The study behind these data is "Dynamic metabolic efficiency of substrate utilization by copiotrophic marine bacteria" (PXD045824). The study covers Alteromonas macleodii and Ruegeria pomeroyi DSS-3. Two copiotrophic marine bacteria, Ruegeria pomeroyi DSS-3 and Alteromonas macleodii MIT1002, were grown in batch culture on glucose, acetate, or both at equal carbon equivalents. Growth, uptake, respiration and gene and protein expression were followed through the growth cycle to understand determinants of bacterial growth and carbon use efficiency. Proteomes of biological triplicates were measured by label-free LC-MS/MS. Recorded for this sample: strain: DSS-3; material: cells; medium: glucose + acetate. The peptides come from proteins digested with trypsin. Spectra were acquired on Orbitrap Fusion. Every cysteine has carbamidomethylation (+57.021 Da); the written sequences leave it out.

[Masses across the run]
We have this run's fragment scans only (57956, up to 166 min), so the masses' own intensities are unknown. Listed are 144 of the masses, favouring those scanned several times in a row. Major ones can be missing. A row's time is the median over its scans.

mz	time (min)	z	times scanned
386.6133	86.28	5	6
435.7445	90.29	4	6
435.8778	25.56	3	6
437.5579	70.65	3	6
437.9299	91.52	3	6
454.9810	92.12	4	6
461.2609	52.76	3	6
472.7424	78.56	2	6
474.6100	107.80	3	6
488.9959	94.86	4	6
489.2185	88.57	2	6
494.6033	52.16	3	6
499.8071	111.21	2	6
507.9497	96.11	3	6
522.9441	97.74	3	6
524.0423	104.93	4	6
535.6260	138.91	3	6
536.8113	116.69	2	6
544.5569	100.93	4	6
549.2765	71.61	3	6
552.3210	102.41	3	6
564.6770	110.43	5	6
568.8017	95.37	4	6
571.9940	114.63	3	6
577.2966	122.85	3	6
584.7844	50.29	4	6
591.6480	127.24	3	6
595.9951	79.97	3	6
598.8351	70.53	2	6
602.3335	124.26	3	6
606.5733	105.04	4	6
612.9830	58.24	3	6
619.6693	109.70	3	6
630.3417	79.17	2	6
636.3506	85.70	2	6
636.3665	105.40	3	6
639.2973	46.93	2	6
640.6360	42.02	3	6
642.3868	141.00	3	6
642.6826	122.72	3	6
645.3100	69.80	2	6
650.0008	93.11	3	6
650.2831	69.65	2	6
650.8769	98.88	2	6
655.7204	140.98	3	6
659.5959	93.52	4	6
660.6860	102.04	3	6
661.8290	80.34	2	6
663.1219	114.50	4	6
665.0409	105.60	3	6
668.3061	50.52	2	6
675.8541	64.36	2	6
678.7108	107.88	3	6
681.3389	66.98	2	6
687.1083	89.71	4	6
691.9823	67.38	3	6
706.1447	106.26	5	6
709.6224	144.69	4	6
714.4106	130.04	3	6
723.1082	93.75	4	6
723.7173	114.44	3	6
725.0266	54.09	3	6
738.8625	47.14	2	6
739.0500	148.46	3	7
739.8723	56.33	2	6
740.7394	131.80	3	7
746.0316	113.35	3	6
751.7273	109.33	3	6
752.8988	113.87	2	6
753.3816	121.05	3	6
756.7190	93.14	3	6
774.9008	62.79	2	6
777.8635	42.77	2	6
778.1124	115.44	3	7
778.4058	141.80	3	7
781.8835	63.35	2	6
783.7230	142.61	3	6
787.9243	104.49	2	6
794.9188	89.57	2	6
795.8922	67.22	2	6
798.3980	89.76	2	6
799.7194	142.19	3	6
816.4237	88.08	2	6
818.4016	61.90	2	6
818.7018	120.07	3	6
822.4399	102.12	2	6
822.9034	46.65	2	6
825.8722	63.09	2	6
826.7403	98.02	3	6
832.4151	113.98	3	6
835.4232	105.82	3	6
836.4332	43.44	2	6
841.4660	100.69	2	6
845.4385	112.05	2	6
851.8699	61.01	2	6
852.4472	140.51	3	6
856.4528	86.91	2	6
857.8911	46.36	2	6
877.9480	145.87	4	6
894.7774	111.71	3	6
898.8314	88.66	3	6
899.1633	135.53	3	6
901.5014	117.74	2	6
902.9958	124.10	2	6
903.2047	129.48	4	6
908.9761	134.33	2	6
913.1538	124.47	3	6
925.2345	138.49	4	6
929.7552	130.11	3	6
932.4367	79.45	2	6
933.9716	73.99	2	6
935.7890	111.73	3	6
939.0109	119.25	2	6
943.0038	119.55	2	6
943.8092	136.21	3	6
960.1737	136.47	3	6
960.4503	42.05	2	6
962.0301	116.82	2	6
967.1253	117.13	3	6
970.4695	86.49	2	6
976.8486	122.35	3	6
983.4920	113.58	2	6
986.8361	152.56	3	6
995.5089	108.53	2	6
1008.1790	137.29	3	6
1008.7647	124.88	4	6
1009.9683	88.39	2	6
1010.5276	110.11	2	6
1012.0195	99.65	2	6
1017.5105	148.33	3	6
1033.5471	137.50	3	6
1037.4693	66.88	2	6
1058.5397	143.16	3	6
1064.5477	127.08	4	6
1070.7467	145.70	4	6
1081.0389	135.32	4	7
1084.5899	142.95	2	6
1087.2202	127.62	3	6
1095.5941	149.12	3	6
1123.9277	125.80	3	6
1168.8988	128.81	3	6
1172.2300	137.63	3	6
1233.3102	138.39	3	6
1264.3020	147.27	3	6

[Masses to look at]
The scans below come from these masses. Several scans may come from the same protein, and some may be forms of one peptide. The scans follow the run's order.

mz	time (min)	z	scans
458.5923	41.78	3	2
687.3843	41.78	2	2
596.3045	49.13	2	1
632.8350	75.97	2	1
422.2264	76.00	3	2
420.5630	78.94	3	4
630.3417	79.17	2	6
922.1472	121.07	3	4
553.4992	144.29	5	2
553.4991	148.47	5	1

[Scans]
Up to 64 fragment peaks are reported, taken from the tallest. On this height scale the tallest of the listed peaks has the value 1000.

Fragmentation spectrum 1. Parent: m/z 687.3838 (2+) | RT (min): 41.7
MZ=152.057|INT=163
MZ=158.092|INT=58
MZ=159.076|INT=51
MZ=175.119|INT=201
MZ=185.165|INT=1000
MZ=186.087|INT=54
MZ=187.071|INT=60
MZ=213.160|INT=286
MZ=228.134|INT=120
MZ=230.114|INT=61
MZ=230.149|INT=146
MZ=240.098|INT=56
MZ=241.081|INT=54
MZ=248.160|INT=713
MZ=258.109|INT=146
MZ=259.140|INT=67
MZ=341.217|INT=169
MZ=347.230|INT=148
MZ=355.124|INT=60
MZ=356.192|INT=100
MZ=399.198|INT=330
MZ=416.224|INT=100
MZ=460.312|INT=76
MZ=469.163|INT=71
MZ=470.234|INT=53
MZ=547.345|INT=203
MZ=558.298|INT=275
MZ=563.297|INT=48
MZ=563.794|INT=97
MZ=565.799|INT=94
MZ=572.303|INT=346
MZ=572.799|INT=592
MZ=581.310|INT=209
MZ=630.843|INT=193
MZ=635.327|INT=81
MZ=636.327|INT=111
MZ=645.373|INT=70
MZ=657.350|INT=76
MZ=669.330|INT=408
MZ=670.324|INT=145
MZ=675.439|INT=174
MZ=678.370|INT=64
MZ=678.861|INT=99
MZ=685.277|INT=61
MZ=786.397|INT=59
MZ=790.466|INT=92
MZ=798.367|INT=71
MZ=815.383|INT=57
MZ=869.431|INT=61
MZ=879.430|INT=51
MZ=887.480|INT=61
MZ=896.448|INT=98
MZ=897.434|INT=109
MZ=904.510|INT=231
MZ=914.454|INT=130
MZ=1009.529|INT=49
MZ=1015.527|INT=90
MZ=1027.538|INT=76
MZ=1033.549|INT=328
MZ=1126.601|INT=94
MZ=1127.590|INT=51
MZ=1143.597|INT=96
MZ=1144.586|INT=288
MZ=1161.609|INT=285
Peptide: LVQENDKSLVTK
Probability correct: 99%
Next best: none
Source protein: Tellurite resistance protein (SPO2986, Q5LP64)
Assigned peaks: 185.165: a2, 213.160: b2, 228.134: internal VQ, 230.114: internal QE-CO, 230.149: y2-H2O, 240.098: internal QE-H2O, 248.160: y2, 258.109: internal QE, 341.217: b3, 347.230: y3, 460.312: y4, 547.345: y5, 572.303: y10-H2O++, 572.799: y10-NH3++, 581.310: y10++, 630.843: y11++, 675.439: y6, 790.466: y7, 887.480: y8-NH3, 896.448: b8-H2O, 897.434: b8-NH3, 904.510: y8, 914.454: b8, 1009.529: b9-H2O, 1027.538: b9, 1033.549: y9, 1126.601: b10, 1143.597: y10-H2O, 1144.586: y10-NH3, 1161.609: y10

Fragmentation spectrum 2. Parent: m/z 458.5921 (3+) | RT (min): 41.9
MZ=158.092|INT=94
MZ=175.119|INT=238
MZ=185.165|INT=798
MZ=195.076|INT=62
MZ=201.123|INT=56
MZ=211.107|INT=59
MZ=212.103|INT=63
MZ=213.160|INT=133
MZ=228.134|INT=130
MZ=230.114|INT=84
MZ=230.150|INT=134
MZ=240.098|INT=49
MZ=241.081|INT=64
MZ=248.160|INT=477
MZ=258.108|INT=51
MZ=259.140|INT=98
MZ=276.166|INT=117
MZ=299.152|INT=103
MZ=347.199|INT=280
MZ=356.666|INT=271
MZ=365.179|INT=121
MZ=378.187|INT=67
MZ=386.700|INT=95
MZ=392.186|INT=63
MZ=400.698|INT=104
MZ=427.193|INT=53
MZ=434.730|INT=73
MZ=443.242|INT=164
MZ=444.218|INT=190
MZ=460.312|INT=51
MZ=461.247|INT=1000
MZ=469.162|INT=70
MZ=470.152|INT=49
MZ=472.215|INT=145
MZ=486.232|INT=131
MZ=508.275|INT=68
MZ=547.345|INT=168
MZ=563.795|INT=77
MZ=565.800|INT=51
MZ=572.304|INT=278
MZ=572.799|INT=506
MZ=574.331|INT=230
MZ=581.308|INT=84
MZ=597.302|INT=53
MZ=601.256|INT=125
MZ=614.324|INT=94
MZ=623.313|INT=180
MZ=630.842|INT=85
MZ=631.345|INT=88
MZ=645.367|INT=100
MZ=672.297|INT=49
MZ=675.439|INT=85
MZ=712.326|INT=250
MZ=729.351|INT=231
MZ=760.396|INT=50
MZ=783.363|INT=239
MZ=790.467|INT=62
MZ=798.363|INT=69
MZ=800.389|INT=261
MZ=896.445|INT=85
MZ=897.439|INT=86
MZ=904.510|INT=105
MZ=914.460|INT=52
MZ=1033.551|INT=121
Same neutral mass as scan 1, at another charge and at about the same time. Shared peaks include scan 1's y4, y5, y6, y7, y8, y9, y10++ and y11++.
Peptide: LVQENDKSLVTK
Probability correct: 99%
Next best: none
Source protein: Tellurite resistance protein (SPO2986, Q5LP64)
Assigned peaks: 185.165: a2, 213.160: b2, 230.150: y2-H2O, 248.160: y2, 460.312: y4, 508.275: y9-H2O++, 547.345: y5, 572.304: y10-H2O++, 572.799: y10-NH3++, 581.308: y10++, 630.842: y11++, 631.345: y11++ isotope, 675.439: y6, 790.467: y7, 896.445: b8-H2O, 904.510: y8, 914.460: b8, 1033.551: y9
Another precursor seems to contribute: KDRVDDALNATR/3 at m/z 458.58, with 175.119: y1, 276.166: y2, 461.247: y4, 574.331: y5, 614.324: b5, 645.367: y6, 729.351: b6, 760.396: y7, 800.389: b7

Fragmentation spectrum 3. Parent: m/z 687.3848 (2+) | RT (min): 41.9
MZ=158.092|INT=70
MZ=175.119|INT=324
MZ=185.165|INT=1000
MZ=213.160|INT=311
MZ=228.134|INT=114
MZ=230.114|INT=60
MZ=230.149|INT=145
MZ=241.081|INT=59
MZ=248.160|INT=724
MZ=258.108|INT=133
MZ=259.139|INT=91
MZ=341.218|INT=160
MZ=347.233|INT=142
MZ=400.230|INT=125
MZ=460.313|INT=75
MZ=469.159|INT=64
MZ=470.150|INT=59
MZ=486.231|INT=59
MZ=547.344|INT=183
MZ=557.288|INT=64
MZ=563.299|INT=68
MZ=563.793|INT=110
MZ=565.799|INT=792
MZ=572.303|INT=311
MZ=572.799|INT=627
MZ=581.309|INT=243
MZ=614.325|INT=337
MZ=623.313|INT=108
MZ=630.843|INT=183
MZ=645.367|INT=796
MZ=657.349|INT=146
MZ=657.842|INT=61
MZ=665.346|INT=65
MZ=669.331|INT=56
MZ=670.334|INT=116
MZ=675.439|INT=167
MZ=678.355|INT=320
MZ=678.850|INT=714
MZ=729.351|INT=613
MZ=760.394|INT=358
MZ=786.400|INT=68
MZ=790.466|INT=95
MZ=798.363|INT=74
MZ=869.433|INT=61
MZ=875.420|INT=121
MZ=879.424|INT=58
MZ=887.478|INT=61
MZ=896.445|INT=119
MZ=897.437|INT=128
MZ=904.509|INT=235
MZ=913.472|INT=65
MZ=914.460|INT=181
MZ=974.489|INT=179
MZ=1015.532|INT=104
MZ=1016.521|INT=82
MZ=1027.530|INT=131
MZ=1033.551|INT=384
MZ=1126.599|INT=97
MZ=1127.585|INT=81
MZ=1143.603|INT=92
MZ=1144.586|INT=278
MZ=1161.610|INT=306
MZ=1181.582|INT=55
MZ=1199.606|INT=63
The same neutral mass as scan 2, at another charge and at about the same time. Shared peaks include scan 2's y4, y5, y6, y7, y8, y9, y10++ and y11++.
Peptide: LVQENDKSLVTK
Probability correct: 99%
Next best: none
Source protein: Tellurite resistance protein (SPO2986, Q5LP64)
Assigned peaks: 185.165: a2, 213.160: b2, 228.134: internal VQ, 230.114: internal QE-CO, 230.149: y2-H2O, 248.160: y2, 258.108: internal QE, 341.218: b3, 347.233: y3, 460.313: y4, 547.344: y5, 572.303: y10-H2O++, 572.799: y10-NH3++, 581.309: y10++, 630.843: y11++, 675.439: y6, 790.466: y7, 887.478: y8-NH3, 896.445: b8-H2O, 897.437: b8-NH3, 904.509: y8, 914.460: b8, 1015.532: y9-H2O, 1016.521: y9-NH3, 1033.551: y9, 1126.599: b10, 1143.603: y10-H2O, 1144.586: y10-NH3, 1161.610: y10
Another precursor seems to contribute: KDRVDDALNATR/2 at m/z 687.36, with 175.119: y1, 400.230: b3, 614.325: b5, 645.367: y6, 729.351: b6, 760.394: y7, 875.420: y8, 913.472: b8, 974.489: y9, 1199.606: b11

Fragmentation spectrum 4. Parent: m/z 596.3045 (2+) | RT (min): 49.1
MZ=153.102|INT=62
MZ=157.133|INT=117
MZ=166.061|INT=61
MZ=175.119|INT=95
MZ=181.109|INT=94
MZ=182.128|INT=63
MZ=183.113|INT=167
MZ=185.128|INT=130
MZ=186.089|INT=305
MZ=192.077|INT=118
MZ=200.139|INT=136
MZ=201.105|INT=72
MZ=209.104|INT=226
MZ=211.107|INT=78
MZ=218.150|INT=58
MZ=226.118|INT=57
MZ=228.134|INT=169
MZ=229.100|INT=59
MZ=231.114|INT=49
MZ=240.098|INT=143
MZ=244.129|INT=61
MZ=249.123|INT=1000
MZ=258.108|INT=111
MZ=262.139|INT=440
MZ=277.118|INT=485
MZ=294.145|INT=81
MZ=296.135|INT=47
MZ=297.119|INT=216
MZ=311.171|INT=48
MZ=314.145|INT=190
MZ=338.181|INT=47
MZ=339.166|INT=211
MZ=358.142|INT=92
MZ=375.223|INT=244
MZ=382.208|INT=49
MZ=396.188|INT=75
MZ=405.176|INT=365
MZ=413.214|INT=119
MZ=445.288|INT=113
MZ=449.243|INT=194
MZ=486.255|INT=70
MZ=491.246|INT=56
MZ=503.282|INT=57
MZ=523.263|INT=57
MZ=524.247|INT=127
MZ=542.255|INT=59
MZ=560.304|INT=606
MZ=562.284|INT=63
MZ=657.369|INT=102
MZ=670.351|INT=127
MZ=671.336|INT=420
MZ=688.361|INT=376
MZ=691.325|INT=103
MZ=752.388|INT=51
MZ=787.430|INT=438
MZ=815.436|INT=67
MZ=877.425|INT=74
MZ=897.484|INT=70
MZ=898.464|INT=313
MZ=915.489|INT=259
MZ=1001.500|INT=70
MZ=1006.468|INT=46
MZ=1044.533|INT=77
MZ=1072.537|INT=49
Peptide: FEQVQGQIDK
Probability correct: 99%
Next best: none
Source protein: Tellurite resistance protein (SPO2986, Q5LP64)
Assigned peaks: 186.089: internal QG, 200.139: internal QV-CO, 228.134: internal QV, 240.098: internal EQ-H2O, 244.129: y2-H2O, 249.123: a2, 258.108: internal EQ, 262.139: y2, 277.118: b2, 314.145: internal QGQ, 375.223: y3, 405.176: b3, 413.214: internal QVQG, 449.243: y8-H2O++, 486.255: y4-NH3, 503.282: y4, 560.304: y5, 670.351: y6-H2O, 671.336: y6-NH3, 688.361: y6, 787.430: y7, 897.484: y8-H2O, 898.464: y8-NH3, 915.489: y8, 1044.533: y9
Another precursor seems to contribute: AHPMEFAGESAPDKAAR/3 at m/z 595.62, with 175.119: y1, 209.104: b2, 445.288: y4, 657.369: y6, 815.436: y8, 1001.500: y10, 1072.537: y11

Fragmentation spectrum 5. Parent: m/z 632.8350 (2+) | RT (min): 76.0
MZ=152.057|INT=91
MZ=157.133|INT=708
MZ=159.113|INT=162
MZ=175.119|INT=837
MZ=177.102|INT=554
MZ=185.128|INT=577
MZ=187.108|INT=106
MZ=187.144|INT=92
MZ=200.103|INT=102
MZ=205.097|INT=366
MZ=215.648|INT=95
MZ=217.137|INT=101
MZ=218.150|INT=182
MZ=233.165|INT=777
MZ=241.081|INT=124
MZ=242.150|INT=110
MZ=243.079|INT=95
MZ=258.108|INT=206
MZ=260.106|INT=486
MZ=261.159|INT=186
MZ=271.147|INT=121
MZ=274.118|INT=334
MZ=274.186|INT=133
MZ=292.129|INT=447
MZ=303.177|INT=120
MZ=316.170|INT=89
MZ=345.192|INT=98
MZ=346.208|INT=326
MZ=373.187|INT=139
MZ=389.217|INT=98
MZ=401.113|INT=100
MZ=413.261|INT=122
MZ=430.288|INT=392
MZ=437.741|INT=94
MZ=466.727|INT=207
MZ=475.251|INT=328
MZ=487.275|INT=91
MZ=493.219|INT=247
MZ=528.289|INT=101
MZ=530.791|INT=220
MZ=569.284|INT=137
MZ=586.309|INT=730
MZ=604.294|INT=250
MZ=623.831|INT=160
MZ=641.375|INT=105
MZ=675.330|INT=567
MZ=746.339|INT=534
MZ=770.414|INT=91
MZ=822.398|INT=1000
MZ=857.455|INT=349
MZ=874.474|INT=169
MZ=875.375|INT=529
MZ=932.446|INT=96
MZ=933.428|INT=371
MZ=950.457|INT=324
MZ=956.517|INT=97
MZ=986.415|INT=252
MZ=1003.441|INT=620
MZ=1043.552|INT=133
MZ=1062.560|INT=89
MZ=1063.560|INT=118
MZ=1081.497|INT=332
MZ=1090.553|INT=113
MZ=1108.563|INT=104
Peptide: GFSVSELDVRR
Probability correct: 99%
Next best: none
Source protein: Tellurite resistance protein (SPO2986, Q5LP64)
Assigned peaks: 175.119: y1, 177.102: a2, 205.097: b2, 274.118: b3-H2O, 292.129: b3, 373.187: b4-H2O, 413.261: y3-NH3, 430.288: y3, 437.741: y7++, 487.275: y8++, 528.289: y4-NH3, 530.791: y9++, 623.831: precursor-H2O++, 641.375: y5-NH3, 770.414: y6-NH3, 857.455: y7-NH3, 874.474: y7, 956.517: y8-NH3, 1043.552: y9-NH3, 1062.560: a10, 1063.560: a10 isotope, 1090.553: b10
Another precursor seems to contribute: ALMQFAEEGAAK/2 at m/z 633.31, with 185.128: b2, 218.150: y2, 316.170: b3, 346.208: y4, 475.251: y5, 604.294: y6, 675.330: y7, 822.398: y8, 950.457: y9, 1081.497: y10

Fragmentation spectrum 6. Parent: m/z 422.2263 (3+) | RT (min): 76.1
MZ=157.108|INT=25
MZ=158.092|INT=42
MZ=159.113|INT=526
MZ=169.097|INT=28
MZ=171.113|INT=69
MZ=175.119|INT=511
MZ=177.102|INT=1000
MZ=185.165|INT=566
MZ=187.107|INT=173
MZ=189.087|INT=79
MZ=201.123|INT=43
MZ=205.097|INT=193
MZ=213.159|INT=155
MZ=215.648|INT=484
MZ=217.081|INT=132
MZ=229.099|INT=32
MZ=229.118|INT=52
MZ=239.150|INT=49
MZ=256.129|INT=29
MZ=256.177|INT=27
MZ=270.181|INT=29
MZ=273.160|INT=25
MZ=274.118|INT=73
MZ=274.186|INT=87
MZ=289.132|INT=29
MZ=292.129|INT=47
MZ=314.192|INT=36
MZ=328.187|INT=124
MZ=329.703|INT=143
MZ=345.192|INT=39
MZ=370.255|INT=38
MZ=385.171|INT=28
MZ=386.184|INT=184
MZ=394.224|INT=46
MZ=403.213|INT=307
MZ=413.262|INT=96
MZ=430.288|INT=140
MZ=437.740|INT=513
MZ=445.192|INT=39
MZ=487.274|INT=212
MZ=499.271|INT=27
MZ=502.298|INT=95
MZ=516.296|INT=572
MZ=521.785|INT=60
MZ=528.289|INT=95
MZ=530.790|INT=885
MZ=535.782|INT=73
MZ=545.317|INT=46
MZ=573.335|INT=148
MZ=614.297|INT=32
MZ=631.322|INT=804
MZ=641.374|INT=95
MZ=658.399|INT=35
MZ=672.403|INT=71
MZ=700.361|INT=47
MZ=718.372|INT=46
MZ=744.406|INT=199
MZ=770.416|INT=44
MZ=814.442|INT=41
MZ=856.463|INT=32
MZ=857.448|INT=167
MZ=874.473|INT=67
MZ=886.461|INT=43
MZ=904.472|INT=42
Same neutral mass as scan 5, at another charge and at about the same time. Shared peaks include scan 5's b2, b3, y1, y3, y7, y7++, y8++ and y9++.
Peptide: GFSVSELDVRR
Probability correct: 99%
Next best: none
Source protein: Tellurite resistance protein (SPO2986, Q5LP64)
Assigned peaks: 157.108: y1-H2O, 158.092: y1-NH3, 159.113: internal SV-CO, 169.097: internal SV-H2O, 175.119: y1, 177.102: a2, 187.107: internal SV, 189.087: internal SE-CO, 201.123: internal LD-CO, 205.097: b2, 215.648: y3++, 217.081: internal SE, 229.118: internal LD, 256.177: internal VR, 273.160: y4++, 274.118: b3-H2O, 292.129: b3, 314.192: y2-NH3, 328.187: internal LDV, 329.703: y5++, 394.224: y6++, 413.262: y3-NH3, 430.288: y3, 437.740: y7++, 445.192: internal SELD, 487.274: y8++, 521.785: y9-H2O++, 528.289: y4-NH3, 530.790: y9++, 545.317: y4, 641.374: y5-NH3, 658.399: y5, 770.416: y6-NH3, 856.463: y7-H2O, 857.448: y7-NH3, 874.473: y7
Another precursor seems to contribute: GLVAVLDR/2 at m/z 421.76, with 171.113: b2, 270.181: b3, 502.298: y4, 573.335: y5, 672.403: y6

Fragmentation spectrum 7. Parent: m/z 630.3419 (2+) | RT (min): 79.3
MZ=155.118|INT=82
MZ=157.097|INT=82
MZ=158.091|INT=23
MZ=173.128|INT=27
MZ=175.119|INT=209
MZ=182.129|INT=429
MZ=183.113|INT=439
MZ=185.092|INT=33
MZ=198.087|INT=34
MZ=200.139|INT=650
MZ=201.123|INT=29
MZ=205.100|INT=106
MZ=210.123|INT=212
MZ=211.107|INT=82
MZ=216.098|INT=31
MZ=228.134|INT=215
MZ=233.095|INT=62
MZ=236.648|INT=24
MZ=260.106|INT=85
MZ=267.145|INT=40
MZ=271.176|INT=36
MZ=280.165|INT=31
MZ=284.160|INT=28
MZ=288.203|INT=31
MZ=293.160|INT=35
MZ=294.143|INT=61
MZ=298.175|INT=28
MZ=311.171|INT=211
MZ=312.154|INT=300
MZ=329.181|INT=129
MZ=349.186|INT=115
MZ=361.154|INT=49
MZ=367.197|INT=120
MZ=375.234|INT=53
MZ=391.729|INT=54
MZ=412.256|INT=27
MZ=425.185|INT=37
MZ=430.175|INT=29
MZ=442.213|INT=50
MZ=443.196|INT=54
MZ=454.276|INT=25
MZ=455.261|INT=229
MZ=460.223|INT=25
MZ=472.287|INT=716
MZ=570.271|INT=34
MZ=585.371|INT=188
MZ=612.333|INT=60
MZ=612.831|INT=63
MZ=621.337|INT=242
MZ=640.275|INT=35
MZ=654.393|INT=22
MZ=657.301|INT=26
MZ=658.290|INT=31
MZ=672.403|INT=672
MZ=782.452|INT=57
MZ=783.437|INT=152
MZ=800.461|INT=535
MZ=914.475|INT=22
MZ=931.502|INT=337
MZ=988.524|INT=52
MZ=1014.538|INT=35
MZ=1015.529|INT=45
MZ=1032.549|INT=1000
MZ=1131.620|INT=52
Peptide: QVTMQSLPSIR
Probability correct: 99%
Next best: none
Source protein: Tellurite resistance protein (SPO2986, Q5LP64)
Assigned peaks: 157.097: internal PS-CO, 158.091: y1-NH3, 173.128: internal VT-CO, 175.119: y1, 183.113: internal VT-H2O, 185.092: internal PS, 198.087: internal QS-H2O, 200.139: a2, 201.123: internal VT, 205.100: internal TM-CO, 210.123: b2-H2O, 211.107: b2-NH3, 216.098: internal QS, 228.134: b2, 233.095: internal TM, 260.106: internal MQ, 271.176: y2-NH3, 280.165: internal SLP-H2O, 288.203: y2, 298.175: internal SLP, 311.171: b3-H2O, 312.154: b3-NH3, 329.181: b3, 361.154: internal TMQ, 375.234: y3, 391.729: y7-H2O++, 442.213: b4-H2O, 443.196: b4-NH3, 454.276: y4-H2O, 455.261: y4-NH3, 460.223: b4, 472.287: y4, 570.271: b5-H2O, 585.371: y5, 621.337: precursor-H2O++, 654.393: y6-H2O, 657.301: b6-H2O, 658.290: b6-NH3, 672.403: y6, 782.452: y7-H2O, 783.437: y7-NH3, 800.461: y7, 914.475: y8-NH3, 931.502: y8, 1014.538: y9-H2O, 1015.529: y9-NH3, 1032.549: y9, 1131.620: y10

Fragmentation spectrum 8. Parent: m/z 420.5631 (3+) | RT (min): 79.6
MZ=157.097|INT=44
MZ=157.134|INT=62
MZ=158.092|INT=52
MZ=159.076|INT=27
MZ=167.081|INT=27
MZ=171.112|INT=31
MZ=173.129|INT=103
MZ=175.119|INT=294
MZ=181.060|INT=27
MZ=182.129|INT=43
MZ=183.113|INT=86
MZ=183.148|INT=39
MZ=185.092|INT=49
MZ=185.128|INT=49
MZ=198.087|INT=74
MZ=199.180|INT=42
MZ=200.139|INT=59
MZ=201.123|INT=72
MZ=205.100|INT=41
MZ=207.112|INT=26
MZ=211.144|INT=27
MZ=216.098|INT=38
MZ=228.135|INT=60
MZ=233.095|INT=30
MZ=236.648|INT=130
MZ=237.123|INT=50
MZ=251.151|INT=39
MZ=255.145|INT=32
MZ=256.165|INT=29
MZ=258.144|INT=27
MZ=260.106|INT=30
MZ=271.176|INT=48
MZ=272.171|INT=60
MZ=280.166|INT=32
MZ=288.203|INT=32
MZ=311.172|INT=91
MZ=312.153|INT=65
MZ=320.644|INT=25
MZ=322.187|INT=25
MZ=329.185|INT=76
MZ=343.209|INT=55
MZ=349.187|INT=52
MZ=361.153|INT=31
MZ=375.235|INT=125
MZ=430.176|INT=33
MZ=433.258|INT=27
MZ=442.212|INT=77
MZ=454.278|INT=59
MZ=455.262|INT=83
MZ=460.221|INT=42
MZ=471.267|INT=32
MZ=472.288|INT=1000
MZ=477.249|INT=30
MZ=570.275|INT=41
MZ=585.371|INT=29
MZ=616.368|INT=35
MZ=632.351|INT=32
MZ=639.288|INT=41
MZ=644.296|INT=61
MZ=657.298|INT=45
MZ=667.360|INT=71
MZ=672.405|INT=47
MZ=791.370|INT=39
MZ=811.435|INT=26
Same neutral mass as scan 7, in a different charge state and at about the same time. Recurring here: that scan's b3, b4, y1, y2, y3, y4, y5 and y6.
Peptide: QVTMQSLPSIR
Probability correct: 99%
Next best: none
Source protein: Tellurite resistance protein (SPO2986, Q5LP64)
Assigned peaks: 157.097: internal PS-CO, 158.092: y1-NH3, 167.081: internal PS-H2O, 173.129: internal VT-CO, 175.119: y1, 183.113: internal VT-H2O, 183.148: internal LP-CO, 185.092: internal PS, 198.087: internal QS-H2O, 200.139: a2, 201.123: internal VT, 205.100: internal TM-CO, 211.144: internal LP, 216.098: internal QS, 228.135: b2, 233.095: internal TM, 236.648: y4++, 260.106: internal MQ, 271.176: y2-NH3, 288.203: y2, 311.172: b3-H2O, 312.153: b3-NH3, 329.185: b3, 361.153: internal TMQ, 375.235: y3, 442.212: b4-H2O, 454.278: y4-H2O, 455.262: y4-NH3, 460.221: b4, 472.288: y4, 570.275: b5-H2O, 585.371: y5, 657.298: b6-H2O, 672.405: y6

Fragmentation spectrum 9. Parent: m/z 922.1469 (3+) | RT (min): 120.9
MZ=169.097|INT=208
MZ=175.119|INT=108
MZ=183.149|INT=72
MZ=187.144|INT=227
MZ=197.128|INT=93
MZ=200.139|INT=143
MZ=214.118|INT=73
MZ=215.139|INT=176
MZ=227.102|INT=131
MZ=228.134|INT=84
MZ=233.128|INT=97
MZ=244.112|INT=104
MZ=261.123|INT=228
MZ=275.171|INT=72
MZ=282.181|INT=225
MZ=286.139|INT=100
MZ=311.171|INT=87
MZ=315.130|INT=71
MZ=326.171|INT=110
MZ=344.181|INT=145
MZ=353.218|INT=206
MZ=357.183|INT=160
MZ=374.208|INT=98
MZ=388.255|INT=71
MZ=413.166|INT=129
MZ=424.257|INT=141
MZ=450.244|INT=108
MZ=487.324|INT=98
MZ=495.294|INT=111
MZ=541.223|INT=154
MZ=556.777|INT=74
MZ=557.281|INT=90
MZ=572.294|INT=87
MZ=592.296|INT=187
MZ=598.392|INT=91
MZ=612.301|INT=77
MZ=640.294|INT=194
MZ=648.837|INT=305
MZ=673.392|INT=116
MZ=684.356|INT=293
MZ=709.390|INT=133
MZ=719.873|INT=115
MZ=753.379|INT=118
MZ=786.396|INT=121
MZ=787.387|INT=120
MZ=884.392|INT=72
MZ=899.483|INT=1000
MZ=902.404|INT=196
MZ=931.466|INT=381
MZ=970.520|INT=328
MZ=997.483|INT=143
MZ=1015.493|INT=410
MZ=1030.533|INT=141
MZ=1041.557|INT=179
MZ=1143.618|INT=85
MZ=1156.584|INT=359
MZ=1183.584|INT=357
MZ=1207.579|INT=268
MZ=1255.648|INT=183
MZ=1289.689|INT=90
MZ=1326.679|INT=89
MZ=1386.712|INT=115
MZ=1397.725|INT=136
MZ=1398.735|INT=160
Peptide: LTELDSQDIPALAAAVDAAPEGEQVIK
Probability correct: 99%
Next best: none
Source protein: Tellurite resistance protein (SPO2986, Q5LP64)
Assigned peaks: 169.097: internal PA, 187.144: a2, 197.128: b2-H2O, 200.139: internal QV-CO, 214.118: internal AAA, 215.139: b2, 227.102: internal PE, 228.134: internal QV, 282.181: internal IPA, 286.139: internal AVD, 315.130: internal GEQ, 326.171: b3-H2O, 344.181: b3, 353.218: internal PALA, 413.166: internal PEGE, 424.257: internal PALAA, 450.244: y8++, 487.324: y4, 495.294: internal PALAAA, 541.223: internal PEGEQ, 572.294: b5, 640.294: internal PEGEQV, 673.392: y6, 787.387: b7, 884.392: b8-H2O, 899.483: y8, 902.404: b8, 970.520: y9, 997.483: b9-H2O, 1015.493: b9, 1041.557: y10, 1156.584: y11, 1183.584: b11, 1255.648: y12, 1326.679: y13, 1397.725: y14, 1398.735: y14 isotope

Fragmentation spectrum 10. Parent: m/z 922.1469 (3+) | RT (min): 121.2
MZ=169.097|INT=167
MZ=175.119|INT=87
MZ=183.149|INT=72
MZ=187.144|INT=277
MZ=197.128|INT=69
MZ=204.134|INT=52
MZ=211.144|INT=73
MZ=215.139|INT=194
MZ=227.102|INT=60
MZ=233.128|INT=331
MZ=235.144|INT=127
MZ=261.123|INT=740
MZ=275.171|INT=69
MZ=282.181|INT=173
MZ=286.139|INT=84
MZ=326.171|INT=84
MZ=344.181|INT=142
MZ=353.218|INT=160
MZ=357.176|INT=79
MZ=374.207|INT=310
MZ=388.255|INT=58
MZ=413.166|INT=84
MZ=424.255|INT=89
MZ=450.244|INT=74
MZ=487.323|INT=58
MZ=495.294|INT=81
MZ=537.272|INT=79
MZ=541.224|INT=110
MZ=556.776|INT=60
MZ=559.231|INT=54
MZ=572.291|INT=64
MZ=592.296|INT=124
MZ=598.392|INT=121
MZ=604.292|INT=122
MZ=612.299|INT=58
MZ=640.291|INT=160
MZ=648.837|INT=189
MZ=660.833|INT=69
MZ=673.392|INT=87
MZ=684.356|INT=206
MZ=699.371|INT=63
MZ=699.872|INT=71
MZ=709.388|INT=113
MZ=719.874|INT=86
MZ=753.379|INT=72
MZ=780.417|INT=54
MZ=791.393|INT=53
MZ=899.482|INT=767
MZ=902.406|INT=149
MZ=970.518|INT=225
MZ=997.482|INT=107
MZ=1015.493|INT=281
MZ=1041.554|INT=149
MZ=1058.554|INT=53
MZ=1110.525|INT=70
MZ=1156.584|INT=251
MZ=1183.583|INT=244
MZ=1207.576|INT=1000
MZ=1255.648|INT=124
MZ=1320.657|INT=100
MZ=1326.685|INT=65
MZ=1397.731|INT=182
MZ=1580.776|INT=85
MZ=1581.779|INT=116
Same precursor as scan 9 and at about the same time. Recurring here: scan 9's y8, y8++, y9, y10, y11, y12, y13 and y14.
Peptide: LTELDSQDIPALAAAVDAAPEGEQVIK
Probability correct: 99%
Next best: none
Source protein: Tellurite resistance protein (SPO2986, Q5LP64)
Assigned peaks: 187.144: a2, 197.128: b2-H2O, 215.139: b2, 282.181: internal IPA, 286.139: internal AVD, 326.171: b3-H2O, 344.181: b3, 353.218: internal PALA, 357.176: internal QDI, 413.166: internal PEGE, 424.255: internal PALAA, 450.244: y8++, 487.323: y4, 495.294: internal PALAAA, 541.224: internal PEGEQ, 572.291: b5, 640.291: internal PEGEQV, 673.392: y6, 699.371: y14++, 699.872: y14++ isotope, 899.482: y8, 902.406: b8, 970.518: y9, 997.482: b9-H2O, 1015.493: b9, 1041.554: y10, 1156.584: y11, 1183.583: b11, 1255.648: y12, 1326.685: y13, 1397.731: y14
Another precursor seems to contribute: TIETPLEEMEAPILAGK/2 at m/z 921.48, with 204.134: y2, 275.171: y3, 388.255: y4, 598.392: y6, 1058.554: y10

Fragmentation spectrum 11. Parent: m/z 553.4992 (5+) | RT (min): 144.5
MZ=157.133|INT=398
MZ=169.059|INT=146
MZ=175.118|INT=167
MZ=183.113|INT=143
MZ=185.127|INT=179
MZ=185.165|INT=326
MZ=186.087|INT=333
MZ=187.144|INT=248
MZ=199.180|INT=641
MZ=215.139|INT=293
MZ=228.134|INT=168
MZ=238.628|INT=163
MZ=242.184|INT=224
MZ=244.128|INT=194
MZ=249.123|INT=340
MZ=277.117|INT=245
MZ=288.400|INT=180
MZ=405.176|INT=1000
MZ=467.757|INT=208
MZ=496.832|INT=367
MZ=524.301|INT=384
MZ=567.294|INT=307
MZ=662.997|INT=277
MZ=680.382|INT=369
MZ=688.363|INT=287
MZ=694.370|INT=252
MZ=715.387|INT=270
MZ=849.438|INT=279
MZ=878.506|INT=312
Peptide: FEQVQGQIDKITDTLLGHEHTLLK
Probability correct: 90%
Next best: none
Source protein: Tellurite resistance protein (SPO2986, Q5LP64)
Assigned peaks: 187.144: y3++, 242.184: y2-H2O, 249.123: a2, 277.117: b2, 405.176: b3, 467.757: y8++, 524.301: y9++, 694.370: b12++

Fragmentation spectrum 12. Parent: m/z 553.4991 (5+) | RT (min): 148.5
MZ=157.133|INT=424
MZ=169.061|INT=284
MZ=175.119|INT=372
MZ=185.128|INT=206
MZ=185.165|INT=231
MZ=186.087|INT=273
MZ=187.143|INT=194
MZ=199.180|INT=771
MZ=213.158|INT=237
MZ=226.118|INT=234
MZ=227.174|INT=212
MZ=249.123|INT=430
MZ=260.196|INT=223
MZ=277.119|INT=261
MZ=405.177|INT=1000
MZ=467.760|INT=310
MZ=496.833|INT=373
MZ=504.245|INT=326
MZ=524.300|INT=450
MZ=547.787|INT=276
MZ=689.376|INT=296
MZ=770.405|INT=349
Same precursor as scan 11, but 4 min later. Shared peaks include that scan's b2, b3, y3++, y8++ and y9++.
Peptide: FEQVQGQIDKITDTLLGHEHTLLK
Probability correct: 90%
Next best: none
Source protein: Tellurite resistance protein (SPO2986, Q5LP64)
Assigned peaks: 186.087: internal QG, 187.143: y3++, 199.180: internal LL-CO, 227.174: internal LL, 249.123: a2, 260.196: y2, 277.119: b2, 405.177: b3, 467.760: y8++, 504.245: b4, 524.300: y9++

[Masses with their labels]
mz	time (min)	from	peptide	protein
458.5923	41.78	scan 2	LVQENDKSLVTK	Tellurite resistance protein (Q5LP64)
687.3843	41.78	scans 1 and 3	LVQENDKSLVTK	Tellurite resistance protein (Q5LP64)
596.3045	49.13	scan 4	FEQVQGQIDK	Tellurite resistance protein (Q5LP64)
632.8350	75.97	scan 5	GFSVSELDVRR	Tellurite resistance protein (Q5LP64)
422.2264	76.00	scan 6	GFSVSELDVRR	Tellurite resistance protein (Q5LP64)
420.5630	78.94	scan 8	QVTMQSLPSIR	Tellurite resistance protein (Q5LP64)
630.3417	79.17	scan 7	QVTMQSLPSIR	Tellurite resistance protein (Q5LP64)
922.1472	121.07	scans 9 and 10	LTELDSQDIPALAAAVDAAPEGEQVIK	Tellurite resistance protein (Q5LP64)
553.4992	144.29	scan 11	FEQVQGQIDKITDTLLGHEHTLLK	Tellurite resistance protein (Q5LP64)
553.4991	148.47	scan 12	FEQVQGQIDKITDTLLGHEHTLLK	Tellurite resistance protein (Q5LP64)

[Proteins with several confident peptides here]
- Scans 1, 2, 3, 4, 5, 6, 7, 8, 9, 10, 11 and 12: 6 peptides of Tellurite resistance protein (SPO2986, Q5LP64). These scans cover residues 103-113, 135-158, 188-214 and 240-262 of its 396 residues.